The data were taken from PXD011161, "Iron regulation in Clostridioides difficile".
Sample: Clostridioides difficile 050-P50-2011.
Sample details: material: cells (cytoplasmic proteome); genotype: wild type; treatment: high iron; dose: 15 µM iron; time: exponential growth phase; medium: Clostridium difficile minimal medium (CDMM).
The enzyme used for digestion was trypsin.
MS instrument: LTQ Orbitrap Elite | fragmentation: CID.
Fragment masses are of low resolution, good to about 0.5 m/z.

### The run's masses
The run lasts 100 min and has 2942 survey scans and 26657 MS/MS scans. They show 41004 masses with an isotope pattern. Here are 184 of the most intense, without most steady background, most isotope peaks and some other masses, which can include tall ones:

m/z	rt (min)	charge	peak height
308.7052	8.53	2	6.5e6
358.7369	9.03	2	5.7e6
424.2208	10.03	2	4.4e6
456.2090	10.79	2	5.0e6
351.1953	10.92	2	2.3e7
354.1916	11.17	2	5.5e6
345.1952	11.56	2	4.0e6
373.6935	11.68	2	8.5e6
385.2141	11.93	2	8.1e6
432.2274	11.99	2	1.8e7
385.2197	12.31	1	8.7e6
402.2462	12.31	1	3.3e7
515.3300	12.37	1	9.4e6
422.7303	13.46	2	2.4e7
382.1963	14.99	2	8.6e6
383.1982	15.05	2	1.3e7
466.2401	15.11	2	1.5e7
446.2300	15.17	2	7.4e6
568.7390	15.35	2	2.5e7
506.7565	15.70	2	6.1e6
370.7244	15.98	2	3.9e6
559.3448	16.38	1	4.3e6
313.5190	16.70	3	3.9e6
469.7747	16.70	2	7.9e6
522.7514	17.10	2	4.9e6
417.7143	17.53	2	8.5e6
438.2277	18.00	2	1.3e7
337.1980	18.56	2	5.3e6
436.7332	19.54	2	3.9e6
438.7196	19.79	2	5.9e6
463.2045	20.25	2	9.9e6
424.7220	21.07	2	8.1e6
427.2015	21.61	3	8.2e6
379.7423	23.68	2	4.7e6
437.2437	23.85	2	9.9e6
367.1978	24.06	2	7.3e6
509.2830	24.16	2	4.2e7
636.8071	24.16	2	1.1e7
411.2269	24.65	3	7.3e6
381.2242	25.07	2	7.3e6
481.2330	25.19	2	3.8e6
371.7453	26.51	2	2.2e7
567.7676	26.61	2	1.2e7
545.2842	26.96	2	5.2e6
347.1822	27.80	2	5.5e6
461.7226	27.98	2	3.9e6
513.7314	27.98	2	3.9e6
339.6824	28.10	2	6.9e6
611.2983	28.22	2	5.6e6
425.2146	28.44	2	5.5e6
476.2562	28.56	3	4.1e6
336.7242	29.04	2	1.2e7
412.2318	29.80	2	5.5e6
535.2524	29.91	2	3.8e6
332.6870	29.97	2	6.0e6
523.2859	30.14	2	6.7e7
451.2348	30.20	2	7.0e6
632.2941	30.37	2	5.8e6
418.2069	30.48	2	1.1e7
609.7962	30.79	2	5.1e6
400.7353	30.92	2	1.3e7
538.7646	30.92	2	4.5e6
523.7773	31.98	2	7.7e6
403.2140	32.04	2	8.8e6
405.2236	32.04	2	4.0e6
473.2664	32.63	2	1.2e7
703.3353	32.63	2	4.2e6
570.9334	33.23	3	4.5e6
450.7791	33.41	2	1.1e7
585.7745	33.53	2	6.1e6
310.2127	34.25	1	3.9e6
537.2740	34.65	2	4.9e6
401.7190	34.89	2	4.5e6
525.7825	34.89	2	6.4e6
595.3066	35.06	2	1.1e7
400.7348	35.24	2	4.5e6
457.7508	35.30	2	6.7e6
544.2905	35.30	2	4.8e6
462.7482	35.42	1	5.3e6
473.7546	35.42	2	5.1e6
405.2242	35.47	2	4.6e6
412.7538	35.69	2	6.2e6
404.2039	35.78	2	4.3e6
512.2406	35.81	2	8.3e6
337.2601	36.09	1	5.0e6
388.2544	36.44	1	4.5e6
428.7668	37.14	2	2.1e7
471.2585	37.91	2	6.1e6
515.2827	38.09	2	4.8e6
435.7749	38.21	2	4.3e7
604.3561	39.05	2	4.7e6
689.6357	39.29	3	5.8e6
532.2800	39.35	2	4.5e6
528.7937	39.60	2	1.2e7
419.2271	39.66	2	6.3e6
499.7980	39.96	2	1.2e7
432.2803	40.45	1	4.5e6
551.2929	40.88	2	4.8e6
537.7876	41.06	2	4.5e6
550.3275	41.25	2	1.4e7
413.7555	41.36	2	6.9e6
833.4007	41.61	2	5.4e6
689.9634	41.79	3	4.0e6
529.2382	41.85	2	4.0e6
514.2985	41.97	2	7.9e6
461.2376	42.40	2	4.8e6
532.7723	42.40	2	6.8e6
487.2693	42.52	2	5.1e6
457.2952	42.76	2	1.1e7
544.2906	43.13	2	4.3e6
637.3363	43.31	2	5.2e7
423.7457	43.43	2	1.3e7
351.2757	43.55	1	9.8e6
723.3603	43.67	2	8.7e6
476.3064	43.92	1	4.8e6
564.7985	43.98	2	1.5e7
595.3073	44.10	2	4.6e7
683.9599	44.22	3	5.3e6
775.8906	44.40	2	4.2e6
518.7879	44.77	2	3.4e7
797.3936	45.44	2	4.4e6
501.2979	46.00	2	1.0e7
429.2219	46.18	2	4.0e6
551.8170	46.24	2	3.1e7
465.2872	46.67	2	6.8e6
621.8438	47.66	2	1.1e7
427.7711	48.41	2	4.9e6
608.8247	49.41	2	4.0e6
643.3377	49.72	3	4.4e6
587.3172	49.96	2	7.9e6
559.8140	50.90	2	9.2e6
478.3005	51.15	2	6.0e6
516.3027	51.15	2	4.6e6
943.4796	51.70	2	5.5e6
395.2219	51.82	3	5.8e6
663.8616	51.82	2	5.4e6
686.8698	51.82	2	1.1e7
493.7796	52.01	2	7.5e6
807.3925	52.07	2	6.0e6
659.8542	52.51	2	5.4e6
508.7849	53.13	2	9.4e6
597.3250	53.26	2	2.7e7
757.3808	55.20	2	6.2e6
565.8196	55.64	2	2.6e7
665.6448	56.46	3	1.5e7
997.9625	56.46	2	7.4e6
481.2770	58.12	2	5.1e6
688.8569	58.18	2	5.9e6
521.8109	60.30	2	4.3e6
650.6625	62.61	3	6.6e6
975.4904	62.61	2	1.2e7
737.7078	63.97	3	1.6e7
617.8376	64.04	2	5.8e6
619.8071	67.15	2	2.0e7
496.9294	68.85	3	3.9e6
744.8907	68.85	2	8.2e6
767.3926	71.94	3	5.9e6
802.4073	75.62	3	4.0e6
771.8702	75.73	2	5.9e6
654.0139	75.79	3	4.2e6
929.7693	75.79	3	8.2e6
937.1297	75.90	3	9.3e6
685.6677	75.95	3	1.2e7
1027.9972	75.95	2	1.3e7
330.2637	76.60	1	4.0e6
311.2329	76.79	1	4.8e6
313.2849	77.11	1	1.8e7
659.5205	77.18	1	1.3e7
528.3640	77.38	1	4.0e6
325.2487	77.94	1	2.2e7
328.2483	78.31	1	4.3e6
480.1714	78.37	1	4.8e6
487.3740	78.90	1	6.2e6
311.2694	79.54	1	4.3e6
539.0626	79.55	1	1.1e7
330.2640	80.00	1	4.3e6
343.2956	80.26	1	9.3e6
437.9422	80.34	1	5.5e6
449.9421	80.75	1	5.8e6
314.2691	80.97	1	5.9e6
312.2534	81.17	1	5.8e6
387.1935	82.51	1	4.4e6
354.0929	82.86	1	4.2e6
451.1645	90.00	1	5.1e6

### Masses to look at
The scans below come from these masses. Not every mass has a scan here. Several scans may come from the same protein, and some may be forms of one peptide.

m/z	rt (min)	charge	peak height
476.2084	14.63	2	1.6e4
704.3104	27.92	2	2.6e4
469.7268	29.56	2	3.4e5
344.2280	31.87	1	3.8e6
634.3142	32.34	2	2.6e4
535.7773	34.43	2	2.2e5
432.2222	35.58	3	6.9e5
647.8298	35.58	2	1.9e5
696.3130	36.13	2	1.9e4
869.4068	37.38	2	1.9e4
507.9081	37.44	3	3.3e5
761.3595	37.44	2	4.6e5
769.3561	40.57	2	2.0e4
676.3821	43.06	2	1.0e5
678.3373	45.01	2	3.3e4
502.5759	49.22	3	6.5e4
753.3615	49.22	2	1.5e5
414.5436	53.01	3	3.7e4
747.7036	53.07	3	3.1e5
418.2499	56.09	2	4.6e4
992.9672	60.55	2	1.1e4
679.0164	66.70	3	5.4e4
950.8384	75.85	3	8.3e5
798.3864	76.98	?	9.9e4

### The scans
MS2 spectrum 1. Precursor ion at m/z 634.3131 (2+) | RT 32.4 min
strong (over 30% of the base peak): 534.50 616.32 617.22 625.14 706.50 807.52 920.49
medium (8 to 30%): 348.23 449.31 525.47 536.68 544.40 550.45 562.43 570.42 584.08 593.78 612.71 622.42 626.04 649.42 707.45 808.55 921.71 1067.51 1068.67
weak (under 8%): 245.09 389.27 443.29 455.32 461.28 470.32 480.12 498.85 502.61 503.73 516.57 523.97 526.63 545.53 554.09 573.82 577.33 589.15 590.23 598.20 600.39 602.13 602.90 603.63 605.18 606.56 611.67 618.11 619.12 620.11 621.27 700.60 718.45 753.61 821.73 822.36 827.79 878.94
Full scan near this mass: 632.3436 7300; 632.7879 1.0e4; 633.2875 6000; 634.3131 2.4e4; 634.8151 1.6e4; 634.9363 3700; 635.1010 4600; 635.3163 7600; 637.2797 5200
Assignment: TVM(ox)LTGVNDSSK, probability 0.99
From: ABC transporter permease (KRQ00_002554, A0A9P3TZK7)
Assignments:
534.50,y10++
625.14,prec-H2O++
807.52,y8+
920.49,y9+
706.50,y7+
1067.51,y10+
525.47,y10-H2O++
544.40,b5-H2O+
562.43,b5+
348.23,b3+
707.45,y7+ 13C
1068.67,y10+ 13C
550.45,y5+
808.55,y8+ 13C
649.42,y6+
584.08,y11++
461.28,b4+
718.45,b7+
545.53,b5-H2O+ 13C
443.29,b4-H2O+

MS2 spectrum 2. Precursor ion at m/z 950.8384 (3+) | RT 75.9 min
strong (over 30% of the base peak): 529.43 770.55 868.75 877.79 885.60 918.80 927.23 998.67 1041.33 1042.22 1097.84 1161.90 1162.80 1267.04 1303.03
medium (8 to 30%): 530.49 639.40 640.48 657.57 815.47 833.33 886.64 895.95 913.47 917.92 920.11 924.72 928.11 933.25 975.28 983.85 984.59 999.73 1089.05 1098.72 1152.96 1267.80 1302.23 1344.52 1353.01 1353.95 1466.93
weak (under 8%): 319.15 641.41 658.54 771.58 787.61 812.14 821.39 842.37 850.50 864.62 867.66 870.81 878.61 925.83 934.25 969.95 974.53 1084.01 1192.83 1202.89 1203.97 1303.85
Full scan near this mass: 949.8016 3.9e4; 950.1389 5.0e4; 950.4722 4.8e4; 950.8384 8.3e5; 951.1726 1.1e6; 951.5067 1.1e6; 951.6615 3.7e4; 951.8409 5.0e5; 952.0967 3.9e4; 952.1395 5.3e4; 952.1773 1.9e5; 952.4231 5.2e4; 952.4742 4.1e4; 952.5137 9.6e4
Assignment: LEIITPDKYETYSEAVLDIQPIATK, probability 0.99
From: D-proline reductase proprotein prdA (prdA, Q17ZY9)
Assignments:
1161.90,b20++
885.60,y8+
1097.84,b19++ or y10+
1041.33,b18++
877.79,b15++
927.23,b16++
998.67,y9+
529.43,y5+
1267.04,b22++
770.55,y7+
657.57,y6+
999.73,y9+ 13C
1353.01,b24++
983.85,b17++
886.64,y8+ 13C
640.48,y6-NH3+ or y12-H2O++
1302.23,b23++
1152.96,b20-H2O++
530.49,y5+ 13C
913.47,y24+++
639.40,y6-H2O+ or a6+
1466.93,b12+
974.53,b17-H2O++
771.58,y7+ 13C
867.66,y8-H2O+
319.15,y3+
658.54,y6+ 13C
1202.89,b10+

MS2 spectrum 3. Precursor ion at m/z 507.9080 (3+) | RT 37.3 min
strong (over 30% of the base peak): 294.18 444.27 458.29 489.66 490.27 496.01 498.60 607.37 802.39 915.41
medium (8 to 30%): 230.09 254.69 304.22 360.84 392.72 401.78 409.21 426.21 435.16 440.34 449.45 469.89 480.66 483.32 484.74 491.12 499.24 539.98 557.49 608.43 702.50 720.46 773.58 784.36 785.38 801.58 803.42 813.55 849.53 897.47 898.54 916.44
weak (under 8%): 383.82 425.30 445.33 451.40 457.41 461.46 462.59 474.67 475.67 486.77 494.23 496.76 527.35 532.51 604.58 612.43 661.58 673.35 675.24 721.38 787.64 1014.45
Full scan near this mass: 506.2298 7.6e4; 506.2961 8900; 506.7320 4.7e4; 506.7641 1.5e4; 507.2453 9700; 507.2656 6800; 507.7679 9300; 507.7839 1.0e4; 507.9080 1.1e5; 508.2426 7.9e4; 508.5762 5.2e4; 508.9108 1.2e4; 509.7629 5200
Assignment: EANETQELVVDM(ox)K, probability 0.99
From: D-proline reductase proprotein prdA (prdA, Q17ZY9)
Assignments:
444.27,b4+
607.37,y5+
802.39,b7+
294.18,y2+
458.29,b8++
915.41,b8+
489.66,y8++
490.27,y4-H2O+
409.21,y3+
449.45,b8-H2O++
539.98,y9++
426.21,b4-H2O+
401.78,b7++
897.47,b8-H2O+
784.36,b7-H2O+
720.46,y6+
360.84,y6++
608.43,y5+ 13C
304.22,y5++
557.49,b10++
491.12,y4-H2O+ 13C
916.44,b8+ 13C
803.42,b7+ 13C
849.53,y7+
785.38,b7-H2O+ 13C
254.69,y4++
392.72,b7-H2O++
425.30,y7++
721.38,y6+ 13C
445.33,b4+ 13C
661.58,y11++
1014.45,b9+
604.58,y10++
673.35,b6+
527.35,b5-H2O+

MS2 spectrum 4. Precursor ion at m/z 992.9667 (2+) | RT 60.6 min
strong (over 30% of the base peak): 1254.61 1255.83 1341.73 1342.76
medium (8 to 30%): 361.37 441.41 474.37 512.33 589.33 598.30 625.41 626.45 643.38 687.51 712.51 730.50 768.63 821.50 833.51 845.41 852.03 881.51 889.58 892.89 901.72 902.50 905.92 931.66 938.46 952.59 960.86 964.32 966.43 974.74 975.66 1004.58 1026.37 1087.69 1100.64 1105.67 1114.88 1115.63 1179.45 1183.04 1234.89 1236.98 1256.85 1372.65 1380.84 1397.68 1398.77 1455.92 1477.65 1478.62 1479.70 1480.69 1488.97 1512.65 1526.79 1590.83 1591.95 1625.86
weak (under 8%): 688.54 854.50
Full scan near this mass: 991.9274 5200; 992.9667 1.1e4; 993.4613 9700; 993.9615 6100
Assignment: ETLDALSPMTTDNVEGYK picked at isotope +1, probability 0.60
From: D-proline reductase proprotein prdA (prdA, Q17ZY9), if the peptide is right
Assignments:
1254.61,y11+
1341.73,y12+
1342.76,y12+ 13C
1026.37,y9+
712.51,b7-H2O+
512.33,b5-H2O+
730.50,b7+
625.41,b6-H2O+
441.41,b4-H2O+
643.38,b6+
1372.65,b13-NH3+

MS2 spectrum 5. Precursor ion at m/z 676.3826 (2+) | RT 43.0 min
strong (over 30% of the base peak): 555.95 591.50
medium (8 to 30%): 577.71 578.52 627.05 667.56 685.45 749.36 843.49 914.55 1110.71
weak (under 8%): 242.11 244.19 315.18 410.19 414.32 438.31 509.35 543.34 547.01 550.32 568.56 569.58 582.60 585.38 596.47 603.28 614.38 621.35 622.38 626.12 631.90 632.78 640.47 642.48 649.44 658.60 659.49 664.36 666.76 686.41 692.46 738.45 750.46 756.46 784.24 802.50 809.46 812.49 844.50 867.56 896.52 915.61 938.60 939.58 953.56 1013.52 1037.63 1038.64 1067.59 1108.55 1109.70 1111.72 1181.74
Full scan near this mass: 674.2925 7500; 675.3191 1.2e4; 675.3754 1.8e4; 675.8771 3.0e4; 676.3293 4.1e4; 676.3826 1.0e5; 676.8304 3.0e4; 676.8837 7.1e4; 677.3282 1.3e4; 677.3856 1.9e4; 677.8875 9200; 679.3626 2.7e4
Assignment: VAAPVASAAAEVAPK, probability 0.99
From: D-proline reductase proprotein prdA (prdA, Q17ZY9)
Assignments:
555.95,y12++
591.50,y13++
1110.71,y12+
914.55,y10+
843.49,y9+
685.45,y7+
627.05,y14++
614.38,y6+
1108.55,b13+
756.46,y8+
1037.63,b12+
1111.72,y12+ 13C
509.35,b6+
315.18,y3+
543.34,y5+
915.61,y10+ 13C
438.31,b5+
844.50,y9+ 13C
1181.74,y13+
1109.70,b13+ 13C
244.19,y2+
809.46,b10+
1013.52,y11+
649.44,b8-H2O+
896.52,y10-H2O+
1038.64,b12+ 13C
242.11,b3+
938.60,b11+
686.41,y7+ 13C
414.32,y4+

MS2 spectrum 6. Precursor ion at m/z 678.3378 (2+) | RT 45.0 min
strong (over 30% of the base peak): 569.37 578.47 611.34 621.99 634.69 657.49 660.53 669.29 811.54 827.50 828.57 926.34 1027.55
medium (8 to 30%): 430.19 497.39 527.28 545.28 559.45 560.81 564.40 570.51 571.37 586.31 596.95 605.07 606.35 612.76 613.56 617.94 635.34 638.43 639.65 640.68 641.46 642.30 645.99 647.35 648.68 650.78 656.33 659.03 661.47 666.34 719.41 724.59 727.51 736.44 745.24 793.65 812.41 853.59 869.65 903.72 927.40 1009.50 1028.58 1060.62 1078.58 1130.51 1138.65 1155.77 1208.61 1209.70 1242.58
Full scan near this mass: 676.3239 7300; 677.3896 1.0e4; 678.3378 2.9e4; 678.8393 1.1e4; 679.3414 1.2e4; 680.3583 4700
Assignment: ISQTDSIDSYVK, probability 0.99
From: ABC transporter permease (KRQ00_002554, A0A9P3TZK7)
Assignments:
669.29,prec-H2O++
1027.55,y9+
926.34,y8+
578.47,y10++
611.34,y5+
811.54,y7+
621.99,y11++
1028.58,y9+ 13C
927.40,y8+ 13C
812.41,y7+ 13C
545.28,b5+
430.19,b4+
1209.70,b11+
1242.58,y11+
1009.50,y9-H2O+
527.28,b5-H2O+

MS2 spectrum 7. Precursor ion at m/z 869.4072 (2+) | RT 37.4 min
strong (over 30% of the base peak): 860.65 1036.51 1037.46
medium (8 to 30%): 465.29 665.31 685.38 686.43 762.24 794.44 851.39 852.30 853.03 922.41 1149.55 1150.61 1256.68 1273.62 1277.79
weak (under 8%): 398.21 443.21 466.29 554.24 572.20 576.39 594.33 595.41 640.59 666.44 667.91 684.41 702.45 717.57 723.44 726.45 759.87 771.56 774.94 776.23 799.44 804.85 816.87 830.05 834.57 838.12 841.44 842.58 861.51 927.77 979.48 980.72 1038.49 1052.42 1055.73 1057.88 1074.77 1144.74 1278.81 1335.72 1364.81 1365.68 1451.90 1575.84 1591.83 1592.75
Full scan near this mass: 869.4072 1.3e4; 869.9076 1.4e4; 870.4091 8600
Assignment: QSASSQLGGGAEAEGFNK, probability 0.99
From: ABC transporter permease (KRQ00_002554, A0A9P3TZK7)
Assignments:
860.65,prec-H2O++
1036.51,y11+
1037.46,y11+ 13C
665.31,y6+
465.29,y4+
1149.55,y12+
922.41,y9+
794.44,y7+
685.38,b7-NH3+
762.24,y16++
1277.79,y13+
1273.62,b14+
1256.68,b14-NH3+
979.48,y10+
666.44,y6+ 13C
594.33,y5+
684.41,b7-H2O+
702.45,b7+
1278.81,y13+ 13C
466.29,y4+ 13C
576.39,y5-H2O+
572.20,b6-NH3+
443.21,b5-H2O+
726.45,y15++
799.44,b9-NH3+
1364.81,y14+
1365.68,y14+ 13C

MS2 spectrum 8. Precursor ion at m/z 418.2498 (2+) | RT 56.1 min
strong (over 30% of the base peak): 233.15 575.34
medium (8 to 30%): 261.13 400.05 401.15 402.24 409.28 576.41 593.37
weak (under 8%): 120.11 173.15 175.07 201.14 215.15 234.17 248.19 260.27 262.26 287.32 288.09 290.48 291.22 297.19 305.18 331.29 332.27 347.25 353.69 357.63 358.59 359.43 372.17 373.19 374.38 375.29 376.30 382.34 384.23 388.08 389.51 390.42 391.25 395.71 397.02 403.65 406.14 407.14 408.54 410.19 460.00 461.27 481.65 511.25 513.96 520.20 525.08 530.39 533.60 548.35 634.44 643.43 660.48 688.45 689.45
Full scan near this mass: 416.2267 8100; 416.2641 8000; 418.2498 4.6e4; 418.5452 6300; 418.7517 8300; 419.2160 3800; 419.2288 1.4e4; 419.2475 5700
Assignment: FIDISLK, probability 0.85; alternatively FLDLSLK, probability 0.05
From: Amidohydrolase (nfdA, A0AB74R546)
Assignments for the leading candidate:
575.34,y5+
233.15,a2+
261.13,b2+
409.28,prec-H2O++
688.45,y6+
376.30,b3+
347.25,y3+

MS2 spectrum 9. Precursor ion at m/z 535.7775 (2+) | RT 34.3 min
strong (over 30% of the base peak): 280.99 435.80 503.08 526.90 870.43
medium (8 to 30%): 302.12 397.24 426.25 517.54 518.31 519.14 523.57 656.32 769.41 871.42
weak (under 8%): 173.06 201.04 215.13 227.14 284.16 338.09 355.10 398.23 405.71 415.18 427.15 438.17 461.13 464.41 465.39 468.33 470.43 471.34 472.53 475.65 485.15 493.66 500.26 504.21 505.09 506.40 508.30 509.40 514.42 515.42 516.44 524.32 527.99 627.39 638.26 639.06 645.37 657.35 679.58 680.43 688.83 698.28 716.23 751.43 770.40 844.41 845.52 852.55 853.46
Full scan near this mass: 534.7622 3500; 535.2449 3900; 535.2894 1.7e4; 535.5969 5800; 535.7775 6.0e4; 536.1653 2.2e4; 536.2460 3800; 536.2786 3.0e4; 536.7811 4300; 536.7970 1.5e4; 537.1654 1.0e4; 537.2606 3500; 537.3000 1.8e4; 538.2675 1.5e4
Assignment: SITLETAQAH, probability 0.99
From: D-proline reductase proprotein prdA (prdA, Q17ZY9)
Assignments:
526.90,prec-H2O++
870.43,y8+
435.80,y8++
656.32,y6+
426.25,y4+
397.24,b4-H2O+
871.42,y8+ 13C
769.41,y7+
302.12,b3+
415.18,b4+
173.06,a2+
657.35,y6+ 13C
355.10,y3+
844.41,b8+
201.04,b2+
427.15,y4+ 13C
698.28,b7-H2O+
645.37,b6+
770.40,y7+ 13C
627.39,b6-H2O+
638.26,y6-H2O+
227.14,y2+
284.16,b3-H2O+
845.52,b8+ 13C
338.09,y3-NH3+
751.43,y7-H2O+

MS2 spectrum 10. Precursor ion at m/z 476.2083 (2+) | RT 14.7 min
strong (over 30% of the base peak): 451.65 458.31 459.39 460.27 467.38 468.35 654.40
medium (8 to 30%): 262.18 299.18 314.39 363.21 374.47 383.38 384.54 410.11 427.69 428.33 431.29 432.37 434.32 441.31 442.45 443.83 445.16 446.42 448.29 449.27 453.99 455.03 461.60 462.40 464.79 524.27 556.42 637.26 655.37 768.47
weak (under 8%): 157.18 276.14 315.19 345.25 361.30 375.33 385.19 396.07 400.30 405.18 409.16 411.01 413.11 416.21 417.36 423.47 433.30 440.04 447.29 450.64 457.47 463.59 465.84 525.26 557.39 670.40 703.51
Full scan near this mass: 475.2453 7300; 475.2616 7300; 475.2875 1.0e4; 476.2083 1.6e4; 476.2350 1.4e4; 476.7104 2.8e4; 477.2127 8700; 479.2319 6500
Assignment: ADQIDDM(ox)K, probability 0.95
From: Amidohydrolase (nfdA, A0AB74R546)
Assignments:
467.38,prec-H2O++
383.38,y6++
428.33,b4+
637.26,y5+
524.27,y4+
410.11,b4-H2O+
400.30,a4+
409.16,y3+
276.14,y2-H2O+

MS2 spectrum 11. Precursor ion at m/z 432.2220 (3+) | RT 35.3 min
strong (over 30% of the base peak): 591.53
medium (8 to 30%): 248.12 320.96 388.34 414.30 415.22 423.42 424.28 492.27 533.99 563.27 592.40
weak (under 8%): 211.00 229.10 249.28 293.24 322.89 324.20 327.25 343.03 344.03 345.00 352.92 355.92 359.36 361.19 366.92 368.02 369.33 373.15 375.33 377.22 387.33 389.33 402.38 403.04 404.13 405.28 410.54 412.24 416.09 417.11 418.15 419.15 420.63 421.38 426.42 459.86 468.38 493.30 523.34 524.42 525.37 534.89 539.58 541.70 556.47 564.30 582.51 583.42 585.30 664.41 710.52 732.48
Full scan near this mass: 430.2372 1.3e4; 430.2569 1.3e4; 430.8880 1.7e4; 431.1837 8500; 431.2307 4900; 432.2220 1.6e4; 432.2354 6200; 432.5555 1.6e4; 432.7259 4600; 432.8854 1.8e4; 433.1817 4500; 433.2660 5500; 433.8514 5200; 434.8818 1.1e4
Assignment: IDKVEFADETK, probability 0.99
From: D-proline reductase proprotein prdA (prdA, Q17ZY9)
Assignments:
591.53,y10++
533.99,y9++
492.27,y4+
563.27,y5+
248.12,y2+
585.30,b5+
229.10,b2+
732.48,b6+
564.30,y5+ 13C
493.30,y4+ 13C
377.22,y3+

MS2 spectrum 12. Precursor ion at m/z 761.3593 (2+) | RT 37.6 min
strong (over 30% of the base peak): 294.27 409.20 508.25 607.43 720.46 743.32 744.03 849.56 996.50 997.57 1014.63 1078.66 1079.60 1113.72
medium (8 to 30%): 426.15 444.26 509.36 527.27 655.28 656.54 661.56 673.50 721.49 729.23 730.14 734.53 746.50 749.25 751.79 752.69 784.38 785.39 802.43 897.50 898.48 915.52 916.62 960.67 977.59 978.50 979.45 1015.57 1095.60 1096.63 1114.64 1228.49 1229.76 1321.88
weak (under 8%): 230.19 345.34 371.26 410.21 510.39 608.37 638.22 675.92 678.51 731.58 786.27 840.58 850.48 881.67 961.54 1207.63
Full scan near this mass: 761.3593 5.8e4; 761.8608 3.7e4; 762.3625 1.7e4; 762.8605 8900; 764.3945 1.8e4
Same neutral mass as scan 3, at another charge and at about the same time. The peaks in common include that scan's b8+, b9+, y2+, y3+, y5+, y6+, y7+ and y11++.
Assignment: EANETQELVVDM(ox)K, probability 0.99
From: D-proline reductase proprotein prdA (prdA, Q17ZY9)
Assignments:
508.25,y4+
409.20,y3+
607.43,y5+
720.46,y6+
1078.66,y9+
997.57,b9-NH3+
849.56,y7+
996.50,b9-H2O+
1014.63,b9+
1113.72,b10+
294.27,y2+
1079.60,y9+ 13C
977.59,y8+
897.50,b8-H2O+
509.36,y4+ 13C
784.38,b7-H2O+
1015.57,b9+ 13C
915.52,b8+
673.50,b6+
1114.64,b10+ 13C
661.56,y11++
978.50,y8+ 13C
444.26,b4+
1096.63,b10-NH3+
527.27,b5-H2O+
655.28,b6-H2O+
1321.88,y11+
721.49,y6+ 13C
1095.60,b10-H2O+
802.43,b7+
960.67,y8-NH3+
752.69,prec-H2O++
916.62,b8+ 13C
1207.63,y10+
608.37,y5+ 13C
850.48,y7+ 13C
410.21,y3+ 13C
961.54,y8-NH3+ 13C

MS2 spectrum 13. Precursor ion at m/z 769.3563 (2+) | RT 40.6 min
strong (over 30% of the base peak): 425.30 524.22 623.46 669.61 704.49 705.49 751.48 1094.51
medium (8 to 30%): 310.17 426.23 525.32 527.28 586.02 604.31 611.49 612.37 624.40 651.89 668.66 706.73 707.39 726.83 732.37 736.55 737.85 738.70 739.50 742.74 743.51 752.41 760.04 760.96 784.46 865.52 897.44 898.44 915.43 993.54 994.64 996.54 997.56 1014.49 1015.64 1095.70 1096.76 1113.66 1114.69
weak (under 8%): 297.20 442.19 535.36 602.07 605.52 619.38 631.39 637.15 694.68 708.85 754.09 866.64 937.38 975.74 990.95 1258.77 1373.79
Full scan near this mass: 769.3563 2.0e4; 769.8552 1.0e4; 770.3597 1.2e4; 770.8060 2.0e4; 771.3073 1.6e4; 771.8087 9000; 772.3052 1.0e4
Against scan 12, this peptide measures about 15.99 Da heavier. Shared peaks include scan 12's b8+, b9+ and b10+. Moved by the same mass: scan 12's y2+ to 310.17, y3+ to 425.30, y4+ to 524.22, y5+ to 623.46, y6+ to 736.55.
Assignment: EANETQELVVDM(diox)K, probability 0.90
From: D-proline reductase proprotein prdA (prdA, Q17ZY9)
Assignments:
524.22,y4+
623.46,y5+
425.30,y3+
669.61,y11++
1094.51,y9+
996.54,b9-H2O+
736.55,y6+
310.17,y2+
784.46,b7-H2O+
1113.66,b10+
897.44,b8-H2O+
1014.49,b9+
1095.70,y9+ 13C
993.54,y8+
865.52,y7+
915.43,b8+
997.56,b9-H2O+ 13C
525.32,y4+ 13C
612.37,y10++
624.40,y5+ 13C
527.28,b5-H2O+
1015.64,b9+ 13C
1114.69,b10+ 13C
297.20,b3-H2O+
866.64,y7+ 13C
1373.79,b12-H2O+

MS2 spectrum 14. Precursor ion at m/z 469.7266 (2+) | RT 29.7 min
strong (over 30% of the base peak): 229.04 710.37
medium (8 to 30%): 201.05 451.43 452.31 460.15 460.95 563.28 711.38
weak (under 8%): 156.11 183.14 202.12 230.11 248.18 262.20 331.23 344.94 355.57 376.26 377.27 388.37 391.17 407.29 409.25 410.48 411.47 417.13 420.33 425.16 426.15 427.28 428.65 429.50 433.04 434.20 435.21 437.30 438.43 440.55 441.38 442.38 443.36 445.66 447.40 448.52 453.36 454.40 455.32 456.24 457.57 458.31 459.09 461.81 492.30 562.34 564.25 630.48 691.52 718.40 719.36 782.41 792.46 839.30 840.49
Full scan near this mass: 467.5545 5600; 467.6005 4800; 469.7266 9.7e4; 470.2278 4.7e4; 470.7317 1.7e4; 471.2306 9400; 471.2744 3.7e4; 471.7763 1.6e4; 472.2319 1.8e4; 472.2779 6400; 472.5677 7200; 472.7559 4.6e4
Against scan 11, the neutral mass is about 356.21 Da lighter. The peaks in common include scan 11's y2+, y3+, y4+ and y5+. Shifted by that mass: scan 11's b5+ to 229.04 (b2+ here), b6+ to 376.26 (b3+ here).
Assignment: VEFADETK, probability 0.99
From: D-proline reductase proprotein prdA (prdA, Q17ZY9)
Assignments:
710.37,y6+
229.04,b2+
711.38,y6+ 13C
460.95,prec-H2O++
201.05,a2+
563.28,y5+
492.30,y4+
377.27,y3+
447.40,b4+
376.26,b3+
564.25,y5+ 13C
248.18,y2+

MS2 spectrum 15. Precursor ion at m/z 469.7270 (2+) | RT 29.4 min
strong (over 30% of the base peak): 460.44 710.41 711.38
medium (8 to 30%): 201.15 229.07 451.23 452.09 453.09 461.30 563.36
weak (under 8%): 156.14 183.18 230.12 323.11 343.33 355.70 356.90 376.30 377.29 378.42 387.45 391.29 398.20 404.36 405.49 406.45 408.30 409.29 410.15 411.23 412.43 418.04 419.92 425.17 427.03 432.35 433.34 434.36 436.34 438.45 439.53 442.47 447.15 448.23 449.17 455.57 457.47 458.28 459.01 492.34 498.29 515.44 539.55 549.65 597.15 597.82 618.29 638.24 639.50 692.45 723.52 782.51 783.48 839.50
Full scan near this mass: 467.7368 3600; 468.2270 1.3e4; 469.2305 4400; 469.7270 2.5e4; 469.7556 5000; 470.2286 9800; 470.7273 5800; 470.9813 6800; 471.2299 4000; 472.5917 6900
Same precursor as scan 14 and at about the same time. The peaks in common include scan 14's b2+, b3+, b4+, y4+, y5+ and y6+.
Assignment: VEFADETK, probability 0.98
From: D-proline reductase proprotein prdA (prdA, Q17ZY9)
Assignments:
710.41,y6+
711.38,y6+ 13C
460.44,prec-H2O++
229.07,b2+
201.15,a2+
563.36,y5+
839.50,y7+
447.15,b4+
492.34,y4+
376.30,b3+

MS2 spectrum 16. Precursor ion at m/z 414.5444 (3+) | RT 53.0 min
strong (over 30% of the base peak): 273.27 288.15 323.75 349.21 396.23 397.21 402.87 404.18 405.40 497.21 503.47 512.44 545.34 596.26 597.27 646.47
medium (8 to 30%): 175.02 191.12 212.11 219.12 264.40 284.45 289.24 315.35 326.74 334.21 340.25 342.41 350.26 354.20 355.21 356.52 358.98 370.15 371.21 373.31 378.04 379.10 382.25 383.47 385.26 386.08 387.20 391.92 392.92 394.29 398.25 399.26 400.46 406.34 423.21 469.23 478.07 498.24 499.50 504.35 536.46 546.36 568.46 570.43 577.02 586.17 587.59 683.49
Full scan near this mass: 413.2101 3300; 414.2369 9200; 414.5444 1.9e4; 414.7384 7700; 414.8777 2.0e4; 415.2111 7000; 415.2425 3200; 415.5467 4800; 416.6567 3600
Assignment: AFDYVTQEIR, probability 0.99
From: D-proline reductase proprotein prdA (prdA, Q17ZY9)
Assignments:
323.75,y5++
349.21,b6++
596.26,b5+
545.34,y4+
404.18,b7-H2O++
288.15,y2+
497.21,b4+
512.44,y8++
646.47,y5+
597.27,b5+ 13C
273.27,y4++
191.12,a2+
546.36,y4+ 13C
373.31,y6++
498.24,b4+ 13C
219.12,b2+
334.21,b3+

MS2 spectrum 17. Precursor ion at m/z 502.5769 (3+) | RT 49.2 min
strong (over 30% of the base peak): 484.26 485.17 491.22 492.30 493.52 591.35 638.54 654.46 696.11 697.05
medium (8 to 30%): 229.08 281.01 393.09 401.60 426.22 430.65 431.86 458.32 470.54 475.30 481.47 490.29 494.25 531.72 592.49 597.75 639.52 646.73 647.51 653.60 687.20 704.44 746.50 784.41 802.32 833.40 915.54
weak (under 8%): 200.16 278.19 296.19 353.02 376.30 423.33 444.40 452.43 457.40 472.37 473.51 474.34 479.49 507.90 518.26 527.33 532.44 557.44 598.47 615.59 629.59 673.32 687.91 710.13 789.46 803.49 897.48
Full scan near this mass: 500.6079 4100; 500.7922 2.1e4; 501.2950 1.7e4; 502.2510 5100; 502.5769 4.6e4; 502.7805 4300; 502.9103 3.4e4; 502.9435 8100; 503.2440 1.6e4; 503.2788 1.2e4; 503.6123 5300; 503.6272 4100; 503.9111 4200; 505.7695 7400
Relative to scan 3, the neutral mass is about 15.99 Da lighter. The peaks in common include that scan's b6+, b7+, b7++, b8+, b8++ and b10++. Moved by the same mass, divided by the ion's charge: that scan's y2+ to 278.19, y5+ to 591.35, y5++ to 296.19, y6+ to 704.44, y7+ to 833.40.
Assignment: EANETQELVVDMK, probability 0.99
From: D-proline reductase proprotein prdA (prdA, Q17ZY9)
Assignments:
492.30,y4+
591.35,y5+
802.32,b7+
458.32,b8++
704.44,y6+
481.47,y8++
833.40,y7+
531.72,y9++
653.60,y11++
401.60,b7++
426.22,b4-H2O+
592.49,y5+ 13C
475.30,y4-NH3+
915.54,b8+
803.49,b7+ 13C
557.44,b10++
296.19,y5++
278.19,y2+
673.32,b6+
897.48,b8-H2O+
507.90,b9++

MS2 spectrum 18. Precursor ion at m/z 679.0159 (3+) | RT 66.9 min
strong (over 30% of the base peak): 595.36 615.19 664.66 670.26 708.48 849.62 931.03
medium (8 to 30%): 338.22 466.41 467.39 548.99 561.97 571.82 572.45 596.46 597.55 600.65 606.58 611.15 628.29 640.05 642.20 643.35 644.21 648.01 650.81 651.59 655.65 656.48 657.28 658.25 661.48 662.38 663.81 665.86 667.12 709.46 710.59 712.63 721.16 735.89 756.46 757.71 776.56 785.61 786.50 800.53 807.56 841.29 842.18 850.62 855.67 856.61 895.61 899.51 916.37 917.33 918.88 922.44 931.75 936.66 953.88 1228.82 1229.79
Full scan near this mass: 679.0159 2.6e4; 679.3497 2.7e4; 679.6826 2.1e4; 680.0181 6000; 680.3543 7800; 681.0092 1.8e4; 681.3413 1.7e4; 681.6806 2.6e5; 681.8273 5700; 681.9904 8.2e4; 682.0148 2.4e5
Assignment: KVDNSLVVDEEVIEQYR, probability 0.99
From: D-proline reductase proprotein prdA (prdA, Q17ZY9)
Assignments:
595.36,y4+
708.48,y5+
615.19,b11++
664.66,b12++
849.62,b15++
931.03,b16++
709.46,y5+ 13C
466.41,y3+
756.46,b7+
721.16,b13++
338.22,y2+
855.67,b8+
785.61,b14++
807.56,y6+
596.46,y4+ 13C
1228.82,b11+
936.66,y7+
856.61,b8+ 13C
1229.79,b11+ 13C

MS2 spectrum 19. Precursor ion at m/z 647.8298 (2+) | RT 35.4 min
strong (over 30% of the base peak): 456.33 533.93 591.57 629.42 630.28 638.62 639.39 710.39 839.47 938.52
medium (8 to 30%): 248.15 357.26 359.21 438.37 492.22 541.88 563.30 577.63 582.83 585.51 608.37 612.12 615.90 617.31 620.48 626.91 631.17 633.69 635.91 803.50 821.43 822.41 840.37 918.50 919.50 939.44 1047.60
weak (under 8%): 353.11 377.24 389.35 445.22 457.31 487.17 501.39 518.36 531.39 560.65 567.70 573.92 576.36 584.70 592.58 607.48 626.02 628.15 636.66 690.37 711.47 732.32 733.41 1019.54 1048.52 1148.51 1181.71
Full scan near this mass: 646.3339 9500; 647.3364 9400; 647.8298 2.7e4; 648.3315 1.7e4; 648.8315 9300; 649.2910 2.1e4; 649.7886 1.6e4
Same neutral mass as scan 11, in a different charge state and at about the same time. The peaks in common include that scan's b5+, b6+, y2+, y3+, y4+, y5+, y9++ and y10++.
Assignment: IDKVEFADETK, probability 0.99
From: D-proline reductase proprotein prdA (prdA, Q17ZY9)
Assignments:
839.47,y7+
533.93,y9++
938.52,y8+
638.62,prec-H2O++
710.39,y6+
456.33,b4+
591.57,y10++
939.44,y8+ 13C
840.37,y7+ 13C
1047.60,b9+
585.51,b5+
821.43,y7-H2O+
438.37,b4-H2O+
803.50,b7+
563.30,y5+
248.15,y2+
492.22,y4+
359.21,y3-H2O+
918.50,b8+
357.26,b3+
457.31,b4+ 13C
377.24,y3+
711.47,y6+ 13C
1181.71,y10+
732.32,b6+
1019.54,a9+
1148.51,b10+

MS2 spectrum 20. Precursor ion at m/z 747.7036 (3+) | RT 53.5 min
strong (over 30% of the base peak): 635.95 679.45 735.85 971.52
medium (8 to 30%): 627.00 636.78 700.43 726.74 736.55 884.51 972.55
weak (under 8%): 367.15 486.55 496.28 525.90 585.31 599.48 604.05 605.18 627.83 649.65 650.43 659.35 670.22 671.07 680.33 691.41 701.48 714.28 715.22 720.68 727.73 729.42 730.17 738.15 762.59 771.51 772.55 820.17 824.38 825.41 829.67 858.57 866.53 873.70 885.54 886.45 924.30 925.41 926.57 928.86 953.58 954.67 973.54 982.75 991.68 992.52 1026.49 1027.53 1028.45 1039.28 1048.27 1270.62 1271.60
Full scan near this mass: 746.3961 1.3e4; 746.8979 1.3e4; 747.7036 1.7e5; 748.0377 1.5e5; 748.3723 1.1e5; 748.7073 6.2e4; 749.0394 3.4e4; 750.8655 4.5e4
Assignment: LKETLDALSPM(ox)TTDNVEGYK, probability 0.99
From: D-proline reductase proprotein prdA (prdA, Q17ZY9)
Assignments:
635.95,y11++
735.85,y13++
971.52,b9+
679.45,y12++
627.00,y11-H2O++
972.55,b9+ 13C
884.51,b8+
726.74,y13-H2O++
700.43,b6+
1026.49,y9+
1270.62,y11+
824.38,y7+
925.41,y8+
953.58,b9-H2O+
1027.53,y9+ 13C
496.28,y4+
585.31,b5+
1271.60,y11+ 13C
825.41,y7+ 13C
367.15,y3+
926.57,y8+ 13C
691.41,y6-H2O+
954.67,b9-H2O+ 13C
701.48,b6+ 13C

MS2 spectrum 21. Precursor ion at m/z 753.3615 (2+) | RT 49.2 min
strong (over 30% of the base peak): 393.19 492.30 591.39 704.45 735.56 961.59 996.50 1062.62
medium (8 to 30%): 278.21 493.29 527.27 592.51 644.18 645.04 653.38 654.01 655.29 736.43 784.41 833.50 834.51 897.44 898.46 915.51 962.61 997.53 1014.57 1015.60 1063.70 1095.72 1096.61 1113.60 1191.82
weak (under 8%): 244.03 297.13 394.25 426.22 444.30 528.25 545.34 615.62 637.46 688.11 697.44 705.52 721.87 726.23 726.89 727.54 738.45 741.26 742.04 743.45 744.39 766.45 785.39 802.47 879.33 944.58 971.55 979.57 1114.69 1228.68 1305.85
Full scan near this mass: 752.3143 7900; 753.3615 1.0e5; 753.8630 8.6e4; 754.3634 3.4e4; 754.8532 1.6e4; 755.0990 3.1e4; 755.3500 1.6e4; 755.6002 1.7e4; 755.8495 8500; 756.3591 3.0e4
The same neutral mass as scan 17, in a different charge state and at about the same time. The peaks in common include scan 17's b7+, b8+, y2+, y4+, y5+, y6+, y7+ and y11++.
Assignment: EANETQELVVDMK, probability 0.99
From: D-proline reductase proprotein prdA (prdA, Q17ZY9)
Assignments:
492.30,y4+
1062.62,y9+
591.39,y5+
393.19,y3+
996.50,b9-H2O+
961.59,y8+
704.45,y6+
833.50,y7+
897.44,b8-H2O+
784.41,b7-H2O+
1113.60,b10+
1063.70,y9+ 13C
1014.57,b9+
962.61,y8+ 13C
278.21,y2+
653.38,y11++
915.51,b8+
1191.82,y10+
834.51,y7+ 13C
527.27,b5-H2O+
493.29,y4+ 13C
1015.60,b9+ 13C
655.29,b6-H2O+
592.51,y5+ 13C
1228.68,b11+
705.52,y6+ 13C
426.22,b4-H2O+
297.13,b3-H2O+
1114.69,b10+ 13C
744.39,prec-H2O++
394.25,y3+ 13C
802.47,b7+
444.30,b4+
545.34,b5+
944.58,y8-NH3+

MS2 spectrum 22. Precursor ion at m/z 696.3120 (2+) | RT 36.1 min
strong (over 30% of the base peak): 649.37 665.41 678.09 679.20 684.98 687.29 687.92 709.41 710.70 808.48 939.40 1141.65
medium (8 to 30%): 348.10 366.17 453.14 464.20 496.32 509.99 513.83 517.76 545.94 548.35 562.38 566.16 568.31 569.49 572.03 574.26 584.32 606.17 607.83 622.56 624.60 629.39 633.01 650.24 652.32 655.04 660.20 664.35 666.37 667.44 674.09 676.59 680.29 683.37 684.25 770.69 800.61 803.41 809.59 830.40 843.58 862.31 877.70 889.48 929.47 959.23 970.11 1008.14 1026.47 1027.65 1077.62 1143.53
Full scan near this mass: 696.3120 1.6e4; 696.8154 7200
Assignment: YSDSMVM(ox)VNTTK, probability 0.99
From: Polyribonucleotide nucleotidyltransferase (pnp, Q18BI4)
Assignments:
709.41,y6+
687.29,prec-H2O++
808.48,y7+
665.41,b6-H2O+
1141.65,y10+
939.40,y8+
683.37,b6+
562.38,y5+
566.16,b5-H2O+
929.47,b8+
1026.47,y9+ or b9-NH3+
584.32,b5+
453.14,b4+
513.83,y9++
666.37,b6-H2O+ 13C
348.10,b3-H2O+
830.40,b7+
809.59,y7+ 13C
366.17,b3+

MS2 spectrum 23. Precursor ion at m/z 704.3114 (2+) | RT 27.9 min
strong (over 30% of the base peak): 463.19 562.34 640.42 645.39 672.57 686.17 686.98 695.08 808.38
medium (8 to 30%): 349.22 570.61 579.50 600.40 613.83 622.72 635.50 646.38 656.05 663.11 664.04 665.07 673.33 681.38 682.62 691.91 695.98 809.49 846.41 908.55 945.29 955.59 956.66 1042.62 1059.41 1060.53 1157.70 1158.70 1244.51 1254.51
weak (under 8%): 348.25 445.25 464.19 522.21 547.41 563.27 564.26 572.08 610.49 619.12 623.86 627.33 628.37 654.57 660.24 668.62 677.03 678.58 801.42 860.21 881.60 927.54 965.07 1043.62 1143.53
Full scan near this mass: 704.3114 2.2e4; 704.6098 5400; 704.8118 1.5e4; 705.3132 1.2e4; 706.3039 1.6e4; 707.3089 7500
Against scan 22, this peptide measures about 16.00 Da heavier. Shared peaks include scan 22's y5+ and y7+. Shifted by that mass: scan 22's b5+ to 600.40, b7+ to 846.41, b8+ to 945.29, y8+ to 955.59, y10+ to 1157.70.
Assignment: YSDSM(ox)VM(ox)VNTTK, probability 0.99
From: Polyribonucleotide nucleotidyltransferase (pnp, Q18BI4)
Assignments:
695.08,prec-H2O++
463.19,y4+
808.38,y7+
562.34,y5+
681.38,b6-H2O+
945.29,b8+
579.50,y10++
1157.70,y10+
846.41,b7+
1059.41,b9+
1042.62,y9+
955.59,y8+
600.40,b5+
349.22,y3+
622.72,y11++
809.49,y7+ 13C
1158.70,y10+ 13C
1060.53,b9+ 13C
1244.51,y11+ or b11-NH3+
956.66,y8+ 13C
927.54,b8-H2O+
464.19,y4+ 13C
1043.62,y9+ 13C
1143.53,b10-NH3+
348.25,b3-H2O+
563.27,y5+ 13C
572.08,a5+
445.25,y4-H2O+

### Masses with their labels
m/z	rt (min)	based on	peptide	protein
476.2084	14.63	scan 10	ADQIDDM(ox)K	nfdA
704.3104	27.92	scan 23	YSDSM(ox)VM(ox)VNTTK	pnp
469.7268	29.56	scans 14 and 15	VEFADETK	prdA
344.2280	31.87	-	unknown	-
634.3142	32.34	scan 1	TVM(ox)LTGVNDSSK	ABC transporter permease (A0A9P3TZK7)
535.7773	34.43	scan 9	SITLETAQAH	prdA
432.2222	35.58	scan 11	IDKVEFADETK	prdA
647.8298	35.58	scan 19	IDKVEFADETK	prdA
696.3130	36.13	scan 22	YSDSMVM(ox)VNTTK	pnp
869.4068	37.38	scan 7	QSASSQLGGGAEAEGFNK	ABC transporter permease (A0A9P3TZK7)
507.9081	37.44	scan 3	EANETQELVVDM(ox)K	prdA
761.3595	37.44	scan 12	EANETQELVVDM(ox)K	prdA
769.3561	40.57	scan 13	EANETQELVVDM(diox)K	prdA
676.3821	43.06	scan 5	VAAPVASAAAEVAPK	prdA
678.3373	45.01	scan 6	ISQTDSIDSYVK	ABC transporter permease (A0A9P3TZK7)
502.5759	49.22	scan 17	EANETQELVVDMK	prdA
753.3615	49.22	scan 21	EANETQELVVDMK	prdA
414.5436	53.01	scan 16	AFDYVTQEIR	prdA
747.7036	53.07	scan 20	LKETLDALSPM(ox)TTDNVEGYK	prdA
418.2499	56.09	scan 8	FIDISLK	nfdA
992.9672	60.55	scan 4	ETLDALSPMTTDNVEGYK picked at isotope +1 (uncertain)	prdA, if the peptide is right
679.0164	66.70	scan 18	KVDNSLVVDEEVIEQYR	prdA
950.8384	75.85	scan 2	LEIITPDKYETYSEAVLDIQPIATK	prdA
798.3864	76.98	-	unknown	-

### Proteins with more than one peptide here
- Scans 1, 6 and 7: 3 peptides of ABC transporter permease (KRQ00_002554, A0A9P3TZK7). These scans cover residues 82-93, 127-138 and 392-409 of its 458 residues.
- Scans 2, 3, 5, 9, 11, 12, 13, 14, 15, 16, 17, 18, 19, 20 and 21: 9 peptides of D-proline reductase proprotein prdA (prdA, Q17ZY9). These scans cover residues 2-11, 65-84, 151-165, 182-192, 209-246, 328-337 and 342-358 of its 626 residues. Scan 4 may belong here too.
- Scans 8 and 10: 2 peptides of Amidohydrolase (nfdA, A0AB74R546). These scans cover residues 322-328 and 377-384 of its 534 residues.